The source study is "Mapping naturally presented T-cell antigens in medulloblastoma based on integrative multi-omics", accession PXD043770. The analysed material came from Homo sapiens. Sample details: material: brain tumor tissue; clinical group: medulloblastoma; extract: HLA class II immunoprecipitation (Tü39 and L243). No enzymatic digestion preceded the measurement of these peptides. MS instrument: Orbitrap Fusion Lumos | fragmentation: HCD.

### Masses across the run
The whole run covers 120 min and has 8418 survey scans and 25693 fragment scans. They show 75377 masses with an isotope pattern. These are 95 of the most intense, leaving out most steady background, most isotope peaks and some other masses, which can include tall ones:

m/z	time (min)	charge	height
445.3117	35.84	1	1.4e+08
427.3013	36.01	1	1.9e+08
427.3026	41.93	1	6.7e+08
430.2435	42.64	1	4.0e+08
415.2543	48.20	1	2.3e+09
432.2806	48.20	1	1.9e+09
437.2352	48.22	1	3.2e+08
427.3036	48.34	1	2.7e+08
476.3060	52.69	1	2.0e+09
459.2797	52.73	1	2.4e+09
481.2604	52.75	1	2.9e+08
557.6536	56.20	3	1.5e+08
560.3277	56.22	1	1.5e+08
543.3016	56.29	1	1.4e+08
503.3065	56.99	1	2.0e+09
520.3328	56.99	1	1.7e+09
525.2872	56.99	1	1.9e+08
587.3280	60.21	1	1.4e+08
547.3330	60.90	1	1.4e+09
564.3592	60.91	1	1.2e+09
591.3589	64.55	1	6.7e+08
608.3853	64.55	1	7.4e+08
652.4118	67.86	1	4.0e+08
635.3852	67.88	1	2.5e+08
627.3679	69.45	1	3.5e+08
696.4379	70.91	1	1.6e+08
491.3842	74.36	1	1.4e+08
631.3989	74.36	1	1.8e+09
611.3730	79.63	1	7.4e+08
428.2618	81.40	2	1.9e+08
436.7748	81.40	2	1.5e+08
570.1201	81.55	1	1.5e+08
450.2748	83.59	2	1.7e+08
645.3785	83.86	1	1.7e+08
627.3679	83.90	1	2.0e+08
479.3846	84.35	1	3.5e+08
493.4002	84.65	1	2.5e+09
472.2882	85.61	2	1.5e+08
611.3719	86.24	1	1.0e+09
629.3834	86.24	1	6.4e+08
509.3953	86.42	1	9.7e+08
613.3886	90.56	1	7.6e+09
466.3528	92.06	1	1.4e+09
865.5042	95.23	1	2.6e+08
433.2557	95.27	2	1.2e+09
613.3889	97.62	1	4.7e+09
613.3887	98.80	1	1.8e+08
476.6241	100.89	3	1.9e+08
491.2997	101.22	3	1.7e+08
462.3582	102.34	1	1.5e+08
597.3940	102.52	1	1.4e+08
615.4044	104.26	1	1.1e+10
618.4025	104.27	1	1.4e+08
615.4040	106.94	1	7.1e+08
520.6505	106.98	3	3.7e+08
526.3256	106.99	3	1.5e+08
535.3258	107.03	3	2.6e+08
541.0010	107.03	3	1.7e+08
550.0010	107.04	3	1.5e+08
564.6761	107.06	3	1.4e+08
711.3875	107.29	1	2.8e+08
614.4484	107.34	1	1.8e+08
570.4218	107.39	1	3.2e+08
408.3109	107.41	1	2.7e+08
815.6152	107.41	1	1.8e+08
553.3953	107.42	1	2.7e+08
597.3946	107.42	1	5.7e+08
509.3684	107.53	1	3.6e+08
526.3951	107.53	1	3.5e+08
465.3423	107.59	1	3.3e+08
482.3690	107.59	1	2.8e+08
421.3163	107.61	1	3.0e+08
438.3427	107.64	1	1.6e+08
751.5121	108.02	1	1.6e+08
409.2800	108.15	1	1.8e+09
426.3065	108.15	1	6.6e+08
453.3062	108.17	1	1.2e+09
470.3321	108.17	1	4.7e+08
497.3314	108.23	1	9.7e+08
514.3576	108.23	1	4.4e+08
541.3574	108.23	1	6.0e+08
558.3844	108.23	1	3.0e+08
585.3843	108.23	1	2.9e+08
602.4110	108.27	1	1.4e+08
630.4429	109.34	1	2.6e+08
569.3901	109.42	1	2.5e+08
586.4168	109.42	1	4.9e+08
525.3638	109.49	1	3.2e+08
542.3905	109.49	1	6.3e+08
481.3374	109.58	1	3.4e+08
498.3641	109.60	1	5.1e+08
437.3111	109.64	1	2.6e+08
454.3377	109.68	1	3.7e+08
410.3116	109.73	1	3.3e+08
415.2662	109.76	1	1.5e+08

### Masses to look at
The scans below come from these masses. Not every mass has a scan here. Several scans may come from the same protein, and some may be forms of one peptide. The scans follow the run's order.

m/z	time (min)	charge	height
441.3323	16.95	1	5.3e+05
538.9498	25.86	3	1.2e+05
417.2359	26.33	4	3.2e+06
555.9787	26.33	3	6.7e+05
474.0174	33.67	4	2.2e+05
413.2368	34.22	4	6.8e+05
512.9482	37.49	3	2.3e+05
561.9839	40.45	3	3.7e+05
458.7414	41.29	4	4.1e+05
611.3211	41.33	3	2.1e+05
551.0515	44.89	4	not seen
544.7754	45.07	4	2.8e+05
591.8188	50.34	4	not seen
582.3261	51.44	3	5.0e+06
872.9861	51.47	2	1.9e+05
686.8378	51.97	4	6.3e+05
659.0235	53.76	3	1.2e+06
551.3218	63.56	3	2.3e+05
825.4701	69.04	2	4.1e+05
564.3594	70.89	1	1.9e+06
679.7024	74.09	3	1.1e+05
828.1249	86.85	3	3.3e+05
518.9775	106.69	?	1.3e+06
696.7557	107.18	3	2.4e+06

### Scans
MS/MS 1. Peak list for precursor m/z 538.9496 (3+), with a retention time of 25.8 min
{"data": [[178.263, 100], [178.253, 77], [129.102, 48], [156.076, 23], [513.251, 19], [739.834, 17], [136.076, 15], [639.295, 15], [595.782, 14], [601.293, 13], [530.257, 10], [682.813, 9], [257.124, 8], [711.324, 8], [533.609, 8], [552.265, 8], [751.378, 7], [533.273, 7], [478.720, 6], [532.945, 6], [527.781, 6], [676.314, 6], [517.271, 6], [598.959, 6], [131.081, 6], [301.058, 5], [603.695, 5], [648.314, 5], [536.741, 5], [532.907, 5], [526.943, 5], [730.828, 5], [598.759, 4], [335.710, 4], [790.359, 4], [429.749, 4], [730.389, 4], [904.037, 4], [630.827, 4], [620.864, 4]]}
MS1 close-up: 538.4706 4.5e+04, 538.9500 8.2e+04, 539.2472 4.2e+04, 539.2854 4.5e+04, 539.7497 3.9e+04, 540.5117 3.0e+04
Suggested sequence: IRNKWSTQASSVTH
Conf.: 90%
Alternatives: none in contention
Ion assignments: y1 (156.076) | y2 (257.124) | y5 (530.257) | precursor-H2O+++ (532.945) | precursor-NH3+++ (533.273) | precursor-NH3+++ isotope (533.609) | y6 (601.293) | b13++ (730.389) | y13++ (751.378)

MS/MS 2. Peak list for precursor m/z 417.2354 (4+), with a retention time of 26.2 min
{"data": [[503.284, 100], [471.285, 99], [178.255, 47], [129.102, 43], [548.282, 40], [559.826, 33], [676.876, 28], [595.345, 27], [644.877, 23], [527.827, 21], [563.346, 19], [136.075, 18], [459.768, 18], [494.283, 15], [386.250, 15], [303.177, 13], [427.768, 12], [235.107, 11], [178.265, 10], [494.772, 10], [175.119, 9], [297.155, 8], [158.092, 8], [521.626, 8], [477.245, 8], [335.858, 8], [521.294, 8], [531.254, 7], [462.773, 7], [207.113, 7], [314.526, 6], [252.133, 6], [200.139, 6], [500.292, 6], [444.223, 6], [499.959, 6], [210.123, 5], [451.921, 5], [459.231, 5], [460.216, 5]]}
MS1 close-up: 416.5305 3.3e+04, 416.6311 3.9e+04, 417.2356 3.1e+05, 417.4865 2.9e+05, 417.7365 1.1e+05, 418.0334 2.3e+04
Suggested sequence: NAKYAISM[+15.9949]ARKIGAR
Conf.: 99%
Alternatives: none in contention
Ion assignments: immonium Y (136.075) | a2 (158.092) | y1 (175.119) | internal-AK (200.139) | internal-YA-CO (207.113) | internal-YA (235.107) | b3-NH3 (297.155) | y3 (303.177) | y9+++ (335.858) | y7++ (386.250) | y8-CH4SO++ (427.768) | b4-H2O (459.231) | y8++ (459.768) | b4-NH3 (460.216) | y9-CH4SO++ (471.285) | b4 (477.245) | y13+++ (494.283) | y9-NH3++ (494.772) | y9++ (503.284) | y10-CH4SO++ (527.827) | b5-NH3 (531.254) | b5 (548.282) | y10++ (559.826) | y11-CH4SO++ (563.346) | y11++ (595.345) | y12-CH4SO++ (644.877) | y12++ (676.876)

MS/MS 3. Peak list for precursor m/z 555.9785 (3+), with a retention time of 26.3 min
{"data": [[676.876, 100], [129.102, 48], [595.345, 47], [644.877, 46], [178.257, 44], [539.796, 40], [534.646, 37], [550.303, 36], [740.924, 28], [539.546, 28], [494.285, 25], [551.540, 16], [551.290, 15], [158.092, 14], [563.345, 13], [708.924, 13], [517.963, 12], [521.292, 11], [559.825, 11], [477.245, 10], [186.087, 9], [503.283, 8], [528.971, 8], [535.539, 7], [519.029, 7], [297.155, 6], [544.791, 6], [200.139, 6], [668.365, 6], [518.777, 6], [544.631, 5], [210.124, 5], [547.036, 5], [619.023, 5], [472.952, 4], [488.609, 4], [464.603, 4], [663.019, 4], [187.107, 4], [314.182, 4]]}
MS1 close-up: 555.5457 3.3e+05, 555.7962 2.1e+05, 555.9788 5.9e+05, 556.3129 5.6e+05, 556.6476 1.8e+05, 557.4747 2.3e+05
Same neutral mass as scan 2, in a different charge state and at about the same time. The peaks in common include that scan's b4, y9++, y10++, y11++, y12++ and y13+++.
Suggested sequence: NAKYAISM[+15.9949]ARKIGAR
Conf.: 90%
Alternatives: none in contention
Ion assignments: a2 (158.092) | b2 (186.087) | internal-AK (200.139) | b3-NH3 (297.155) | b3 (314.182) | b4 (477.245) | y13+++ (494.285) | y9++ (503.283) | y14+++ (517.963) | precursor-CH4SO+++ (534.646) | precursor-NH3+++ (550.303) | y10++ (559.825) | y11-CH4SO++ (563.345) | y11++ (595.345) | y12-CH4SO++ (644.877) | y12-NH3++ (668.365) | y12++ (676.876) | y13-CH4SO++ (708.924) | y13++ (740.924)

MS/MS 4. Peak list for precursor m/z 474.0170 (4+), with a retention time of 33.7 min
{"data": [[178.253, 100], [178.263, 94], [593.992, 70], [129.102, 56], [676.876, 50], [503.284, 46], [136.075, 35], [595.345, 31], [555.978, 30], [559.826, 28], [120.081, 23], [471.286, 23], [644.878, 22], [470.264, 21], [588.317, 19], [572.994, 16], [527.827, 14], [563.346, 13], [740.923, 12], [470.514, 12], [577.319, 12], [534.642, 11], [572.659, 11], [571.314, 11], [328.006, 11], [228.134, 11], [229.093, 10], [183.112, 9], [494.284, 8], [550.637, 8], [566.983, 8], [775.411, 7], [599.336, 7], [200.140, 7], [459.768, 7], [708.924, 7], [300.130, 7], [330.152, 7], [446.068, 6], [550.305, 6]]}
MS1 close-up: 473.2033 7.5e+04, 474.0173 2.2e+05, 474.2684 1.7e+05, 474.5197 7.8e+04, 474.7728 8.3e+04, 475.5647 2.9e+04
Against scan 3, the neutral mass is about 227.13 Da heavier. The peaks in common include scan 3's y9++, y10++, y11++, y12++, y13++ and y13+++.
Suggested sequence: LNNAKYAISM[+15.9949]ARKIGAR
Conf.: 99%
Alternatives: none in contention
Ion assignments: immonium Y (136.075) | a2 (200.140) | b2 (228.134) | internal-NNA (300.130) | y8++ (459.768) | y9-CH4SO++ (471.286) | y13+++ (494.284) | y9++ (503.284) | y10-CH4SO++ (527.827) | y15+++ (555.978) | y10++ (559.826) | y11-CH4SO++ (563.346) | y16+++ (593.992) | y11++ (595.345) | y12-CH4SO++ (644.878) | y12++ (676.876) | y13-CH4SO++ (708.924) | y13++ (740.923) | b7 (775.411)

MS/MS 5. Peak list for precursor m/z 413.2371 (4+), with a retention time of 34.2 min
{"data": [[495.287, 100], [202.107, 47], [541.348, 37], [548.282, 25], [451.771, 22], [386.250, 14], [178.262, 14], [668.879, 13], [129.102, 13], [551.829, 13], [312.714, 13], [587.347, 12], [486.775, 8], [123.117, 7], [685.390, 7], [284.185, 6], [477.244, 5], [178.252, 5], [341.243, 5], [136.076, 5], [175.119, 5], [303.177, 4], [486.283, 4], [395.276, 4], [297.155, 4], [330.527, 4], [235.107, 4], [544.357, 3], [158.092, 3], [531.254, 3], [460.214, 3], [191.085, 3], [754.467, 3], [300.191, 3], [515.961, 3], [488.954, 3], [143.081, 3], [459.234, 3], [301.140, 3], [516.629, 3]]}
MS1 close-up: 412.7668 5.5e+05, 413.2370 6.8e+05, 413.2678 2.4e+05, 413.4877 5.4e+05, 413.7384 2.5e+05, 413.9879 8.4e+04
Compared with scan 2, the neutral mass is about 15.99 Da lighter. Recurring here: scan 2's b4, b5, y1, y3 and y7++. Shifted by that mass, divided by the ion's charge: that scan's y8++ to 451.771, y9++ to 495.287, y9+++ to 330.527, y10++ to 551.829, y11++ to 587.347.
Suggested sequence: NAKYAISMARKIGAR
Conf.: 99%
Alternatives: none in contention
Ion assignments: immonium Y (136.076) | a2 (158.092) | y1 (175.119) | internal-YA (235.107) | b3-NH3 (297.155) | y3 (303.177) | y9+++ (330.527) | y7++ (386.250) | y8++ (451.771) | b4-H2O (459.234) | b4-NH3 (460.214) | b4 (477.244) | y9-H2O++ (486.283) | y9-NH3++ (486.775) | y13+++ (488.954) | y9++ (495.287) | b5-NH3 (531.254) | y5 (544.357) | b5 (548.282) | y10++ (551.829) | y11++ (587.347) | y12++ (668.879) | y7-NH3 (754.467)

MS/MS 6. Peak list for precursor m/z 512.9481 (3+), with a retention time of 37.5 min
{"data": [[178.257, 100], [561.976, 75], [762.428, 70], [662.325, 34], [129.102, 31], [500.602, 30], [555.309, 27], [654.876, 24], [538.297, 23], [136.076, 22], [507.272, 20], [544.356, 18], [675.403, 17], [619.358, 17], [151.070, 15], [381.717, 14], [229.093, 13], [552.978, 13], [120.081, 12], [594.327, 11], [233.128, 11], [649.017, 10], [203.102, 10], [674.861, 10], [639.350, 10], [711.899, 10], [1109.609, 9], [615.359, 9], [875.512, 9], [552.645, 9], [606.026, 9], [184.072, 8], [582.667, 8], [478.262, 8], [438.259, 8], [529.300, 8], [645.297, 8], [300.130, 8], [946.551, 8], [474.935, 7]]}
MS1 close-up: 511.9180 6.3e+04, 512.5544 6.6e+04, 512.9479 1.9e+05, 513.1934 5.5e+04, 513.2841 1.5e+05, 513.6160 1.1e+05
Suggested sequence: NNAKYAISMARKIG
Conf.: 99%
Alternatives: none in contention
Ion assignments: immonium Y (136.076) | b2 (229.093) | b3 (300.130) | y7++ (381.717) | y8++ (438.259) | y13+++ (474.935) | precursor-NH3+++ (507.272) | y5 (544.356) | y10++ (555.309) | y11++ (619.358) | b6-NH3 (645.297) | y12++ (654.876) | b6 (662.325) | b12++ (674.861) | y6 (675.403) | y13++ (711.899) | y7 (762.428) | y8 (875.512) | y9 (946.551) | y10 (1109.609)

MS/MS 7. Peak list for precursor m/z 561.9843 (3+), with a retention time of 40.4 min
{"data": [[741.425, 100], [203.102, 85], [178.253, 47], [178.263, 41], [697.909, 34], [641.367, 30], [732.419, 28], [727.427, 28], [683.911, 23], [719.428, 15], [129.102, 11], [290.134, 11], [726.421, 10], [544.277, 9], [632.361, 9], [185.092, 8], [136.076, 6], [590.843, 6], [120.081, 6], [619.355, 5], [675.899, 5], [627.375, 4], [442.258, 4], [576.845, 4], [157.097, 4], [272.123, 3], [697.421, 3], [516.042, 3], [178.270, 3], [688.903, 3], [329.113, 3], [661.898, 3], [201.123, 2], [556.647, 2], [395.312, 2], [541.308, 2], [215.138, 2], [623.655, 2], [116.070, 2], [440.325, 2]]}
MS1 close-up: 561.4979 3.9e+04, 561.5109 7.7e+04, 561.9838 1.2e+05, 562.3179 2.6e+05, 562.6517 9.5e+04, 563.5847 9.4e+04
Suggested sequence: TLQRRVEPTVTISPS
Conf.: 99%
Alternatives: none in contention
Ion assignments: y2-H2O (185.092) | internal-TV (201.123) | y2 (203.102) | b2 (215.138) | y3-H2O (272.123) | y3 (290.134) | b7++ (442.258) | b9++ (541.308) | b10++ (590.843) | b11-H2O++ (632.361) | b11++ (641.367) | b12-H2O++ (688.903) | b12++ (697.909) | b13-H2O++ (732.419) | b13++ (741.425)

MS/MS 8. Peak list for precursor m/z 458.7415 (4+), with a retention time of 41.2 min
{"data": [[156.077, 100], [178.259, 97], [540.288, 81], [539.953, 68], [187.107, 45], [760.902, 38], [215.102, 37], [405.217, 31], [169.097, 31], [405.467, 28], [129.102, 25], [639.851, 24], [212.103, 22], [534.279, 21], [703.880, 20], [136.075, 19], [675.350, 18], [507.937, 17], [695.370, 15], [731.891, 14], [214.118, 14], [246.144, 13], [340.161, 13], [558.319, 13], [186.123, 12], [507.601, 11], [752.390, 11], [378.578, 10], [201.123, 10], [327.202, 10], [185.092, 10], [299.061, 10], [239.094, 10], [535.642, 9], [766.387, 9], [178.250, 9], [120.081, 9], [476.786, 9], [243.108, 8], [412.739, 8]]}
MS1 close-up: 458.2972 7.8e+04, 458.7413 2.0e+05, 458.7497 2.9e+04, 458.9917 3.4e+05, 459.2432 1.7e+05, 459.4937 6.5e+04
Suggested sequence: VDPNQYYKIRSQAIH
Conf.: 99%
Alternatives: none in contention
Ion assignments: immonium Y (136.075) | y1 (156.077) | a2 (187.107) | internal-PN (212.103) | b2 (215.102) | internal-NQ (243.108) | internal-PNQ (340.161) | y13++++ (405.217) | y13++++ isotope (405.467) | y7++ (412.739) | y8++ (476.786) | y12+++ (507.601) | y12+++ isotope (507.937) | y13+++ (539.953) | y13+++ isotope (540.288) | y9++ (558.319) | y10++ (639.851) | y11-NH3++ (695.370) | y11++ (703.880) | y12-NH3++ (752.390) | y12++ (760.902)

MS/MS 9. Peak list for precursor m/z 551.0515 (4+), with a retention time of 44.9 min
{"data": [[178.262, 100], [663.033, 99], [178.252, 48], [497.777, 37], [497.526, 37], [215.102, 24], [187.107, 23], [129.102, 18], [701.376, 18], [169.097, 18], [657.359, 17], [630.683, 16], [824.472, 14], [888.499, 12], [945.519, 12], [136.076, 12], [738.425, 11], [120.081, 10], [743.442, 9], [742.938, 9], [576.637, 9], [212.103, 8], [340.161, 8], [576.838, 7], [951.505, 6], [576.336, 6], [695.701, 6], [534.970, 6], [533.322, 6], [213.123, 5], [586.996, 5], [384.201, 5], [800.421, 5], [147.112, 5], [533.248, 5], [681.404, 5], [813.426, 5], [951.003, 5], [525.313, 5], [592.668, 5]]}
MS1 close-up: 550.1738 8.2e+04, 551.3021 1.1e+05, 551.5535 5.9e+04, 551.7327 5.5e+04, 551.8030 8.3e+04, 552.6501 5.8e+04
Compared with scan 8, this peptide measures about 369.24 Da heavier. Shared peaks include scan 8's b2. Moved by the same mass, divided by the ion's charge: that scan's y1 to 525.313 (y4 here), y9++ to 742.938 (y12++ here), y10++ to 824.472 (y13++ here), y11++ to 888.499 (y14++ here), y12++ to 945.519 (y15++ here).
Suggested sequence: VDPNQYYKIRSQAIHQLK
Conf.: 90%
Alternatives: none in contention
Ion assignments: y1-H2O (129.102) | immonium Y (136.076) | y1 (147.112) | a2 (187.107) | b2 (215.102) | internal-PNQ (340.161) | y16++++ (497.526) | y16++++ isotope (497.777) | y4 (525.313) | y14+++ (592.668) | y15+++ (630.683) | y16+++ (663.033) | y17+++ (701.376) | y12++ (742.938) | y12++ isotope (743.442) | y13++ (824.472) | y14++ (888.499) | y15++ (945.519)

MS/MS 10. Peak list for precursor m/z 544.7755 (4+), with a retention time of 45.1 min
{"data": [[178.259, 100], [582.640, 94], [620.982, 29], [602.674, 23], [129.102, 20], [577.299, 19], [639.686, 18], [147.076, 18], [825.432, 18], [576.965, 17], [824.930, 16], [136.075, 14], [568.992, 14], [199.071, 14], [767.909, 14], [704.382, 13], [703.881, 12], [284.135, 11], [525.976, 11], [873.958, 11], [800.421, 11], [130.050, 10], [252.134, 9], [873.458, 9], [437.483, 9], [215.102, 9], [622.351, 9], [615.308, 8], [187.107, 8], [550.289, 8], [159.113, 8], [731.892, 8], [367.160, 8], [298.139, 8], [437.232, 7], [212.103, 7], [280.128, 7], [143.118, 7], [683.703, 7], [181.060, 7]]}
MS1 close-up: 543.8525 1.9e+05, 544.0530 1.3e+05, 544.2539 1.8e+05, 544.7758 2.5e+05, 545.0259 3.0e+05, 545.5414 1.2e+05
Suggested sequence: ESVDPNQYYKIRSQAIHQ
Conf.: 90%
Alternatives: none in contention
Ion assignments: y1-NH3 (130.050) | immonium Y (136.075) | y1 (147.076) | internal-SV-CO (159.113) | internal-SV (187.107) | b2-H2O (199.071) | internal-PN (212.103) | internal-VD (215.102) | y2 (284.135) | b3-H2O (298.139) | y13+++ (550.289) | y14+++ (582.640) | y15+++ (620.982) | y10++ (622.351) | y11++ (703.881) | y11++ isotope (704.382) | y12++ (767.909) | y13++ (824.930) | y13++ isotope (825.432) | y14++ (873.458) | y14++ isotope (873.958)

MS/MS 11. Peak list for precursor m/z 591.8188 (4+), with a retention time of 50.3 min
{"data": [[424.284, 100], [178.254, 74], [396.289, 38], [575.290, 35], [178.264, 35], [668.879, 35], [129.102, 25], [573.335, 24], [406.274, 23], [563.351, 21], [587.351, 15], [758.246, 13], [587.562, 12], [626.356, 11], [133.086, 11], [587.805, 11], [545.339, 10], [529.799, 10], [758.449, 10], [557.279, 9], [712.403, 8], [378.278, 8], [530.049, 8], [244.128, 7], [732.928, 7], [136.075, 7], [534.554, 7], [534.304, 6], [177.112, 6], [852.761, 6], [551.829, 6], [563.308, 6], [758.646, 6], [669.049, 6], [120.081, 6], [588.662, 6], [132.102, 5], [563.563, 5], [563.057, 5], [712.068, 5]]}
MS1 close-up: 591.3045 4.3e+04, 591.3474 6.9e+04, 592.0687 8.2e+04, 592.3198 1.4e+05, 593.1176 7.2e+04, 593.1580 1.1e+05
Compared with scan 5, this peptide measures about 714.33 Da heavier. Shared peaks include that scan's y10++, y11++ and y12++.
Suggested sequence: DDEKLNNAKYAISMARKIGAR
Conf.: 90%
Alternatives: none in contention
Ion assignments: immonium Y (136.075) | y19++++ (534.304) | y19++++ isotope (534.554) | y10++ (551.829) | y20++++ (563.057) | y20++++ isotope (563.308) | y20++++ 2nd isotope (563.563) | y11++ (587.351) | precursor-NH3++++ (587.562) | y16+++ (588.662) | y17+++ (626.356) | y12++ (668.879) | y18+++ (669.049) | y19+++ (712.068) | y19+++ isotope (712.403) | y13++ (732.928)

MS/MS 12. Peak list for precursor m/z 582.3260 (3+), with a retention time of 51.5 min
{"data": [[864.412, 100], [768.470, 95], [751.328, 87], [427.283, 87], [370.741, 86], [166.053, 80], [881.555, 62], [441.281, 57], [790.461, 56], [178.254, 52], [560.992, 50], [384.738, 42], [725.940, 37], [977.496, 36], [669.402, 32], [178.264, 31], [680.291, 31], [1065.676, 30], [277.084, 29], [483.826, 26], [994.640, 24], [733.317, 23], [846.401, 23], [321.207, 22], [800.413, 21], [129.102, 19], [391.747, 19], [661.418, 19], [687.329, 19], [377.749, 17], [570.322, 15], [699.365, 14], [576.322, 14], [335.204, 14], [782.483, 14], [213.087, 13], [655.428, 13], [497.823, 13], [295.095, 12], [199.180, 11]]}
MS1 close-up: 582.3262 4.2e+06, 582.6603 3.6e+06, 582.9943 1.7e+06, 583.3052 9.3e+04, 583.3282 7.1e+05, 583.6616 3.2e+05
Suggested sequence: [+42.0106]-ASKRALVILAKGAEEM[+15.9949]
Conf.: 99%
Alternatives: none in contention
Ion assignments: y1 (166.053) | y2-H2O (277.084) | y2 (295.095) | b6++ (335.204) | b7++ (384.738) | b8++ (441.281) | b9++ (497.823) | precursor-CH4SO+++ (560.992) | precursor-H2O+++ (576.322) | b13++ (661.418) | b6 (669.402) | y6 (680.291) | y7-CH4SO (687.329) | b14++ (725.940) | y7-H2O (733.317) | y7 (751.328) | b7 (768.470) | b15++ (790.461) | y8-CH4SO (800.413) | y8-H2O (846.401) | y8 (864.412) | b8 (881.555) | y9 (977.496) | b9 (994.640) | b10 (1065.676)

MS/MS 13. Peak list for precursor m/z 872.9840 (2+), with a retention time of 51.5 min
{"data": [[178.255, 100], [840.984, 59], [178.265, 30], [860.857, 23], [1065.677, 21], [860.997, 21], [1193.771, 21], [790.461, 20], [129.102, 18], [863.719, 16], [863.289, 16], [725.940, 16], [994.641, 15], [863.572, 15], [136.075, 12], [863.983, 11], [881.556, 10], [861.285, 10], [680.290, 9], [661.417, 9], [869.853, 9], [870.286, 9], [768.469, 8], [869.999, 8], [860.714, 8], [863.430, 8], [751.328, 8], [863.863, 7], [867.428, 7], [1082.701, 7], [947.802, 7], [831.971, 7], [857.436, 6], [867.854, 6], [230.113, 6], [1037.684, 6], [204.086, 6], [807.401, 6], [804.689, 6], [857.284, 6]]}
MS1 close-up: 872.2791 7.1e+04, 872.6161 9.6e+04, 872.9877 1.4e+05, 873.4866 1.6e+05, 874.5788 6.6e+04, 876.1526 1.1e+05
The same neutral mass as scan 12, in a different charge state and at about the same time. The peaks in common include that scan's b8, b9, b10, b13++, b14++, b15++, y6 and y7.
Suggested sequence: [+42.0106]-ASKRALVILAKGAEEM[+15.9949]
Conf.: 98%
Alternatives: none in contention
Ion assignments: b13++ (661.417) | y6 (680.290) | b14++ (725.940) | y7 (751.328) | b7 (768.469) | b15++ (790.461) | precursor-CH4SO++ (840.984) | precursor-H2O++ (863.983) | b8 (881.556) | b9 (994.641) | a10 (1037.684) | b10 (1065.677) | b11 (1193.771)

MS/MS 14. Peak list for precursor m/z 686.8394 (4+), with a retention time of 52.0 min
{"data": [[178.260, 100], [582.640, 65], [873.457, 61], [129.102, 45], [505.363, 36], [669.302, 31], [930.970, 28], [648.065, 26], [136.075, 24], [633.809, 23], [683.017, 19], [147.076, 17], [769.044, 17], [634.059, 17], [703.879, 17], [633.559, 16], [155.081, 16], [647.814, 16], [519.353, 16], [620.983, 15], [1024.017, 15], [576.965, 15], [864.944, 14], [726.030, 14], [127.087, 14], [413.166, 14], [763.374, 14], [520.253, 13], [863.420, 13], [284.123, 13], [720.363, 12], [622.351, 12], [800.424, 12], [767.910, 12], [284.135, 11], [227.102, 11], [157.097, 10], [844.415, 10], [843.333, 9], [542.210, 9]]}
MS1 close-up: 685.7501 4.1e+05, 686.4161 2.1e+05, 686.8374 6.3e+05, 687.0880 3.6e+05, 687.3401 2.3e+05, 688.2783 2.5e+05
Relative to scan 10, this peptide measures about 568.26 Da heavier. Recurring here: scan 10's y1, y2, y10++, y11++, y12++, y14++, y14+++ and y15+++.
Suggested sequence: GVGPEEESVDPNQYYKIRSQAIHQ
Conf.: 99%
Alternatives: none in contention
Ion assignments: internal-GP-CO (127.087) | a2 (129.102) | immonium Y (136.075) | y1 (147.076) | internal-GP (155.081) | b2 (157.097) | internal-PE (227.102) | internal-GPE (284.123) | y2 (284.135) | internal-GPEE (413.166) | y14+++ (582.640) | y15+++ (620.983) | y10++ (622.351) | y21++++ (633.559) | y21++++ isotope (633.809) | y21++++ 2nd isotope (634.059) | y22++++ (647.814) | y22++++ isotope (648.065) | y17+++ (683.017) | y11++ (703.879) | y18+++ (726.030) | y12++ (767.910) | y19+++ (769.044) | y21+++ (844.415) | y22+++ (863.420) | y14-NH3++ (864.944) | y14++ (873.457) | y15++ (930.970) | y17++ (1024.017)

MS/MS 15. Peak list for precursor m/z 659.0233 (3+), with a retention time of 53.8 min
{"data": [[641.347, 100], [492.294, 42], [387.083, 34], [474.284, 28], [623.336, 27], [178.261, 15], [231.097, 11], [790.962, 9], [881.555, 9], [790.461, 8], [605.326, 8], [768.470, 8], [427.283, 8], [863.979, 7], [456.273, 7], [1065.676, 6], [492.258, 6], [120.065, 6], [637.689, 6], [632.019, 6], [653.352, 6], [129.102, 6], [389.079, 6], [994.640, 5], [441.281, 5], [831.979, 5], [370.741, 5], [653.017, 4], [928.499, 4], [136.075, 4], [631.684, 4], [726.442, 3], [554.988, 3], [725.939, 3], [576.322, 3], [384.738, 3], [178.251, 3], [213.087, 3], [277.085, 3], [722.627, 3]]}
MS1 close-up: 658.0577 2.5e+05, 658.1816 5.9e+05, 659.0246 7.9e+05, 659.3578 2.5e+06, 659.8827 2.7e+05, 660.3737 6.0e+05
Compared with scan 12, the neutral mass is about 230.09 Da heavier. Recurring here: scan 12's b7, b7++, b8, b8++, b9, b10, b14++ and b15++.
Suggested sequence: [+42.0106]-ASKRALVILAKGAEEM[+15.9949]ET
Conf.: 90%
Alternatives: none in contention
Ion assignments: y1 (120.065) | y2-H2O (231.097) | b7++ (384.738) | b8++ (441.281) | precursor-CH4SO+++ (637.689) | precursor-H2O+++ (653.017) | precursor-NH3+++ (653.352) | b14++ (725.939) | b14++ isotope (726.442) | b7 (768.470) | b15++ (790.461) | b15++ isotope (790.962) | b16++ (863.979) | b8 (881.555) | b17++ (928.499) | b9 (994.640) | b10 (1065.676)

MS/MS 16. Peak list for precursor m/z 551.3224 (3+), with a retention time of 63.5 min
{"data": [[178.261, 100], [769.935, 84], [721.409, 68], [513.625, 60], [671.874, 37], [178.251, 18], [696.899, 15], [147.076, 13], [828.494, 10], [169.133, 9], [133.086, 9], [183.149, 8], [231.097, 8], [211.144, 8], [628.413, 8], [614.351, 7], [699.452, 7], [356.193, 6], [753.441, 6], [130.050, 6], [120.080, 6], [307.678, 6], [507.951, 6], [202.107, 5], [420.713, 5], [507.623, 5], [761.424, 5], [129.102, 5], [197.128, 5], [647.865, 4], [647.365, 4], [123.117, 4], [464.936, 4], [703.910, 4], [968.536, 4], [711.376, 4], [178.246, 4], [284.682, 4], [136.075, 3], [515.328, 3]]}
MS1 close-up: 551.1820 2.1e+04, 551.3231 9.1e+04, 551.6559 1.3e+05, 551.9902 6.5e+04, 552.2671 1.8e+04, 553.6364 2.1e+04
Suggested sequence: LPVGRSVDEALRLVQ
Conf.: 99%
Alternatives: none in contention
Ion assignments: y1-NH3 (130.050) | y1 (147.076) | internal-PV-CO (169.133) | a2 (183.149) | internal-PV (197.128) | b2 (211.144) | y14+++ (513.625) | y4 (515.328) | y5 (628.413) | b12++ (647.365) | b12++ isotope (647.865) | y12++ (671.874) | y6 (699.452) | b13++ (703.910) | y13++ (721.409) | b14++ (753.441) | y14-NH3++ (761.424) | y14++ (769.935) | y7 (828.494)

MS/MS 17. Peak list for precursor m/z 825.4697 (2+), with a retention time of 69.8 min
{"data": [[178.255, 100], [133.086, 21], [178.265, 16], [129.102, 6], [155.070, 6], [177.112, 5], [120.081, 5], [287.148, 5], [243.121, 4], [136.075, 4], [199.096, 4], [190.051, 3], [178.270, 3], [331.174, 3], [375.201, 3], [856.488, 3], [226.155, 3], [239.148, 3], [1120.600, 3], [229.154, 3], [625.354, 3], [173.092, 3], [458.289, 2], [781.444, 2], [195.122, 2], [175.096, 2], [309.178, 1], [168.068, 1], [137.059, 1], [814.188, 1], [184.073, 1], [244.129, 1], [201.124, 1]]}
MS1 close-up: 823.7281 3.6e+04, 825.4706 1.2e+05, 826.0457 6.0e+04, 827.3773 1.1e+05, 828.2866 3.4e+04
Suggested sequence: unidentified

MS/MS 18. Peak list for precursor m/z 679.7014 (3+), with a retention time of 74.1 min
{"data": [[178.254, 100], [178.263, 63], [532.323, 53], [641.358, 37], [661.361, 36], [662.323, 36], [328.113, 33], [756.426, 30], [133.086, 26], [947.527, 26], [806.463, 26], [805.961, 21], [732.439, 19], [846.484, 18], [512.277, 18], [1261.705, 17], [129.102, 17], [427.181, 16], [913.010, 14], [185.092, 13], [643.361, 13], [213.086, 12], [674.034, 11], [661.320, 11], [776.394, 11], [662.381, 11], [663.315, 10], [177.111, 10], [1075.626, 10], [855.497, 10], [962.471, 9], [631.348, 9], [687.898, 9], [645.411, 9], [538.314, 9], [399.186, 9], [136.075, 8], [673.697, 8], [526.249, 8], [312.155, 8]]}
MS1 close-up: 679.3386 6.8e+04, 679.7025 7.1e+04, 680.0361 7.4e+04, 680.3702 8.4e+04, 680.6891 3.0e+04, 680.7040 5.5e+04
Suggested sequence: DPDVVHIWKTNSLPLRF
Conf.: 99%
Alternatives: none in contention
Ion assignments: a2 (185.092) | b2 (213.086) | internal-PDV (312.155) | b3 (328.113) | a4 (399.186) | b4 (427.181) | b5 (526.249) | y4 (532.323) | y9++ (538.314) | y10++ (631.348) | y16+++ (641.358) | y5 (645.411) | internal-PDVVHI (661.361) | b6 (663.315) | precursor-H2O+++ (673.697) | precursor-H2O+++ isotope (674.034) | y11++ (687.898) | y6 (732.439) | y12++ (756.426) | b7 (776.394) | y13++ (805.961) | y13++ isotope (806.463) | y7 (846.484) | y14++ (855.497) | y15++ (913.010) | y8 (947.527) | b8 (962.471) | y9 (1075.626) | y10 (1261.705)

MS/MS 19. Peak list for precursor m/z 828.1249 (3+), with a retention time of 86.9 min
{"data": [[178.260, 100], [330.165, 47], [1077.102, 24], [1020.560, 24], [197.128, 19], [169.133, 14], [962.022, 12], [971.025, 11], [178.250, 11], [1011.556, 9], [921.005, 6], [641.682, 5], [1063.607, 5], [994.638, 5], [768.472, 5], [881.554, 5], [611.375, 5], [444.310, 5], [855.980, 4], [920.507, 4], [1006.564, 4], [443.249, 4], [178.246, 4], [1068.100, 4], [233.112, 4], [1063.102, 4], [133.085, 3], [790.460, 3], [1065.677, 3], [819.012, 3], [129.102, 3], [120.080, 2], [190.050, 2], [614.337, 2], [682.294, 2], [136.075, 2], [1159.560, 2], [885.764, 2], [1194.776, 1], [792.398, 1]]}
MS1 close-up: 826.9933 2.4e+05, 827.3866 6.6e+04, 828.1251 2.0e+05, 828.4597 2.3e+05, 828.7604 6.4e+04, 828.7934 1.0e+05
Relative to scan 15, the neutral mass is about 507.30 Da heavier. Shared peaks include that scan's b7, b8, b9, b10 and b15++.
Suggested sequence: [+42.0106]-ASKRALVILAKGAEEMETVIPVD
Conf.: 90%
Alternatives: ASK[+42.0106]RALVILAKGAEEMETVIPVD (5%)
Ion assignments (top candidate): internal-PV-CO (169.133) | internal-PV (197.128) | y2 (233.112) | y3 (330.165) | y4 (443.249) | b7 (768.472) | b15++ (790.460) | y15-H2O++ (792.398) | b16++ (855.980) | b8 (881.554) | b17++ (920.507) | b17++ isotope (921.005) | b18-H2O++ (962.022) | b18++ (971.025) | b9 (994.638) | b19-H2O++ (1011.556) | b19++ (1020.560) | b10 (1065.677) | b20-H2O++ (1068.100) | b20++ (1077.102)

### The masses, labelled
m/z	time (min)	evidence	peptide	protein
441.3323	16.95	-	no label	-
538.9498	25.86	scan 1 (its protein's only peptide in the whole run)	IRNKWSTQASSVTH	FNDC1 (rests on one peptide)
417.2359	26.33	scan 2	NAKYAISM[+15.9949]ARKIGAR	LCP1
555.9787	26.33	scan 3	NAKYAISM[+15.9949]ARKIGAR	LCP1
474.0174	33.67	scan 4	LNNAKYAISM[+15.9949]ARKIGAR	LCP1
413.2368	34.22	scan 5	NAKYAISMARKIGAR	LCP1
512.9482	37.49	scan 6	NNAKYAISMARKIG	LCP1
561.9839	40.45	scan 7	TLQRRVEPTVTISPS	HLA-DQB1
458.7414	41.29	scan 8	VDPNQYYKIRSQAIH	KARS1
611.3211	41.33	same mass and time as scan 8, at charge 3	VDPNQYYKIRSQAIH	KARS1
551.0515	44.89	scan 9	VDPNQYYKIRSQAIHQLK	KARS1
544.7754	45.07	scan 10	ESVDPNQYYKIRSQAIHQ	KARS1
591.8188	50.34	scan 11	DDEKLNNAKYAISMARKIGAR	LCP1
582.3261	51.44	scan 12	[+42.0106]-ASKRALVILAKGAEEM[+15.9949]	PARK7
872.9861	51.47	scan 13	[+42.0106]-ASKRALVILAKGAEEM[+15.9949]	PARK7
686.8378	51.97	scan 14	GVGPEEESVDPNQYYKIRSQAIHQ	KARS1
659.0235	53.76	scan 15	[+42.0106]-ASKRALVILAKGAEEM[+15.9949]ET	PARK7
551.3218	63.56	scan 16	LPVGRSVDEALRLVQ	PRDX2
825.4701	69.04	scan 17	no label	-
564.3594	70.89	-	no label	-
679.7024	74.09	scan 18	DPDVVHIWKTNSLPLRF	PLXNC1
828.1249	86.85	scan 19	[+42.0106]-ASKRALVILAKGAEEMETVIPVD (site uncertain)	PARK7
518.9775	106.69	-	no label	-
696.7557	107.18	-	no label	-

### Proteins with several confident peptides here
- Scans 2, 3, 4, 5, 6 and 11: 4 peptides of Plastin-2 (LCP1, P13796). These scans cover residues 576-596 of its 627 residues.
- Scans 8, 9, 10 and 14: 4 peptides of Lysine--tRNA ligase (KARS1, Q15046). These scans cover residues 63-88 of its 597 residues.
- Scans 12, 13, 15 and 19: 3 peptides of Parkinson disease protein 7 (PARK7, Q99497). These scans cover residues 2-24 of its 189 residues.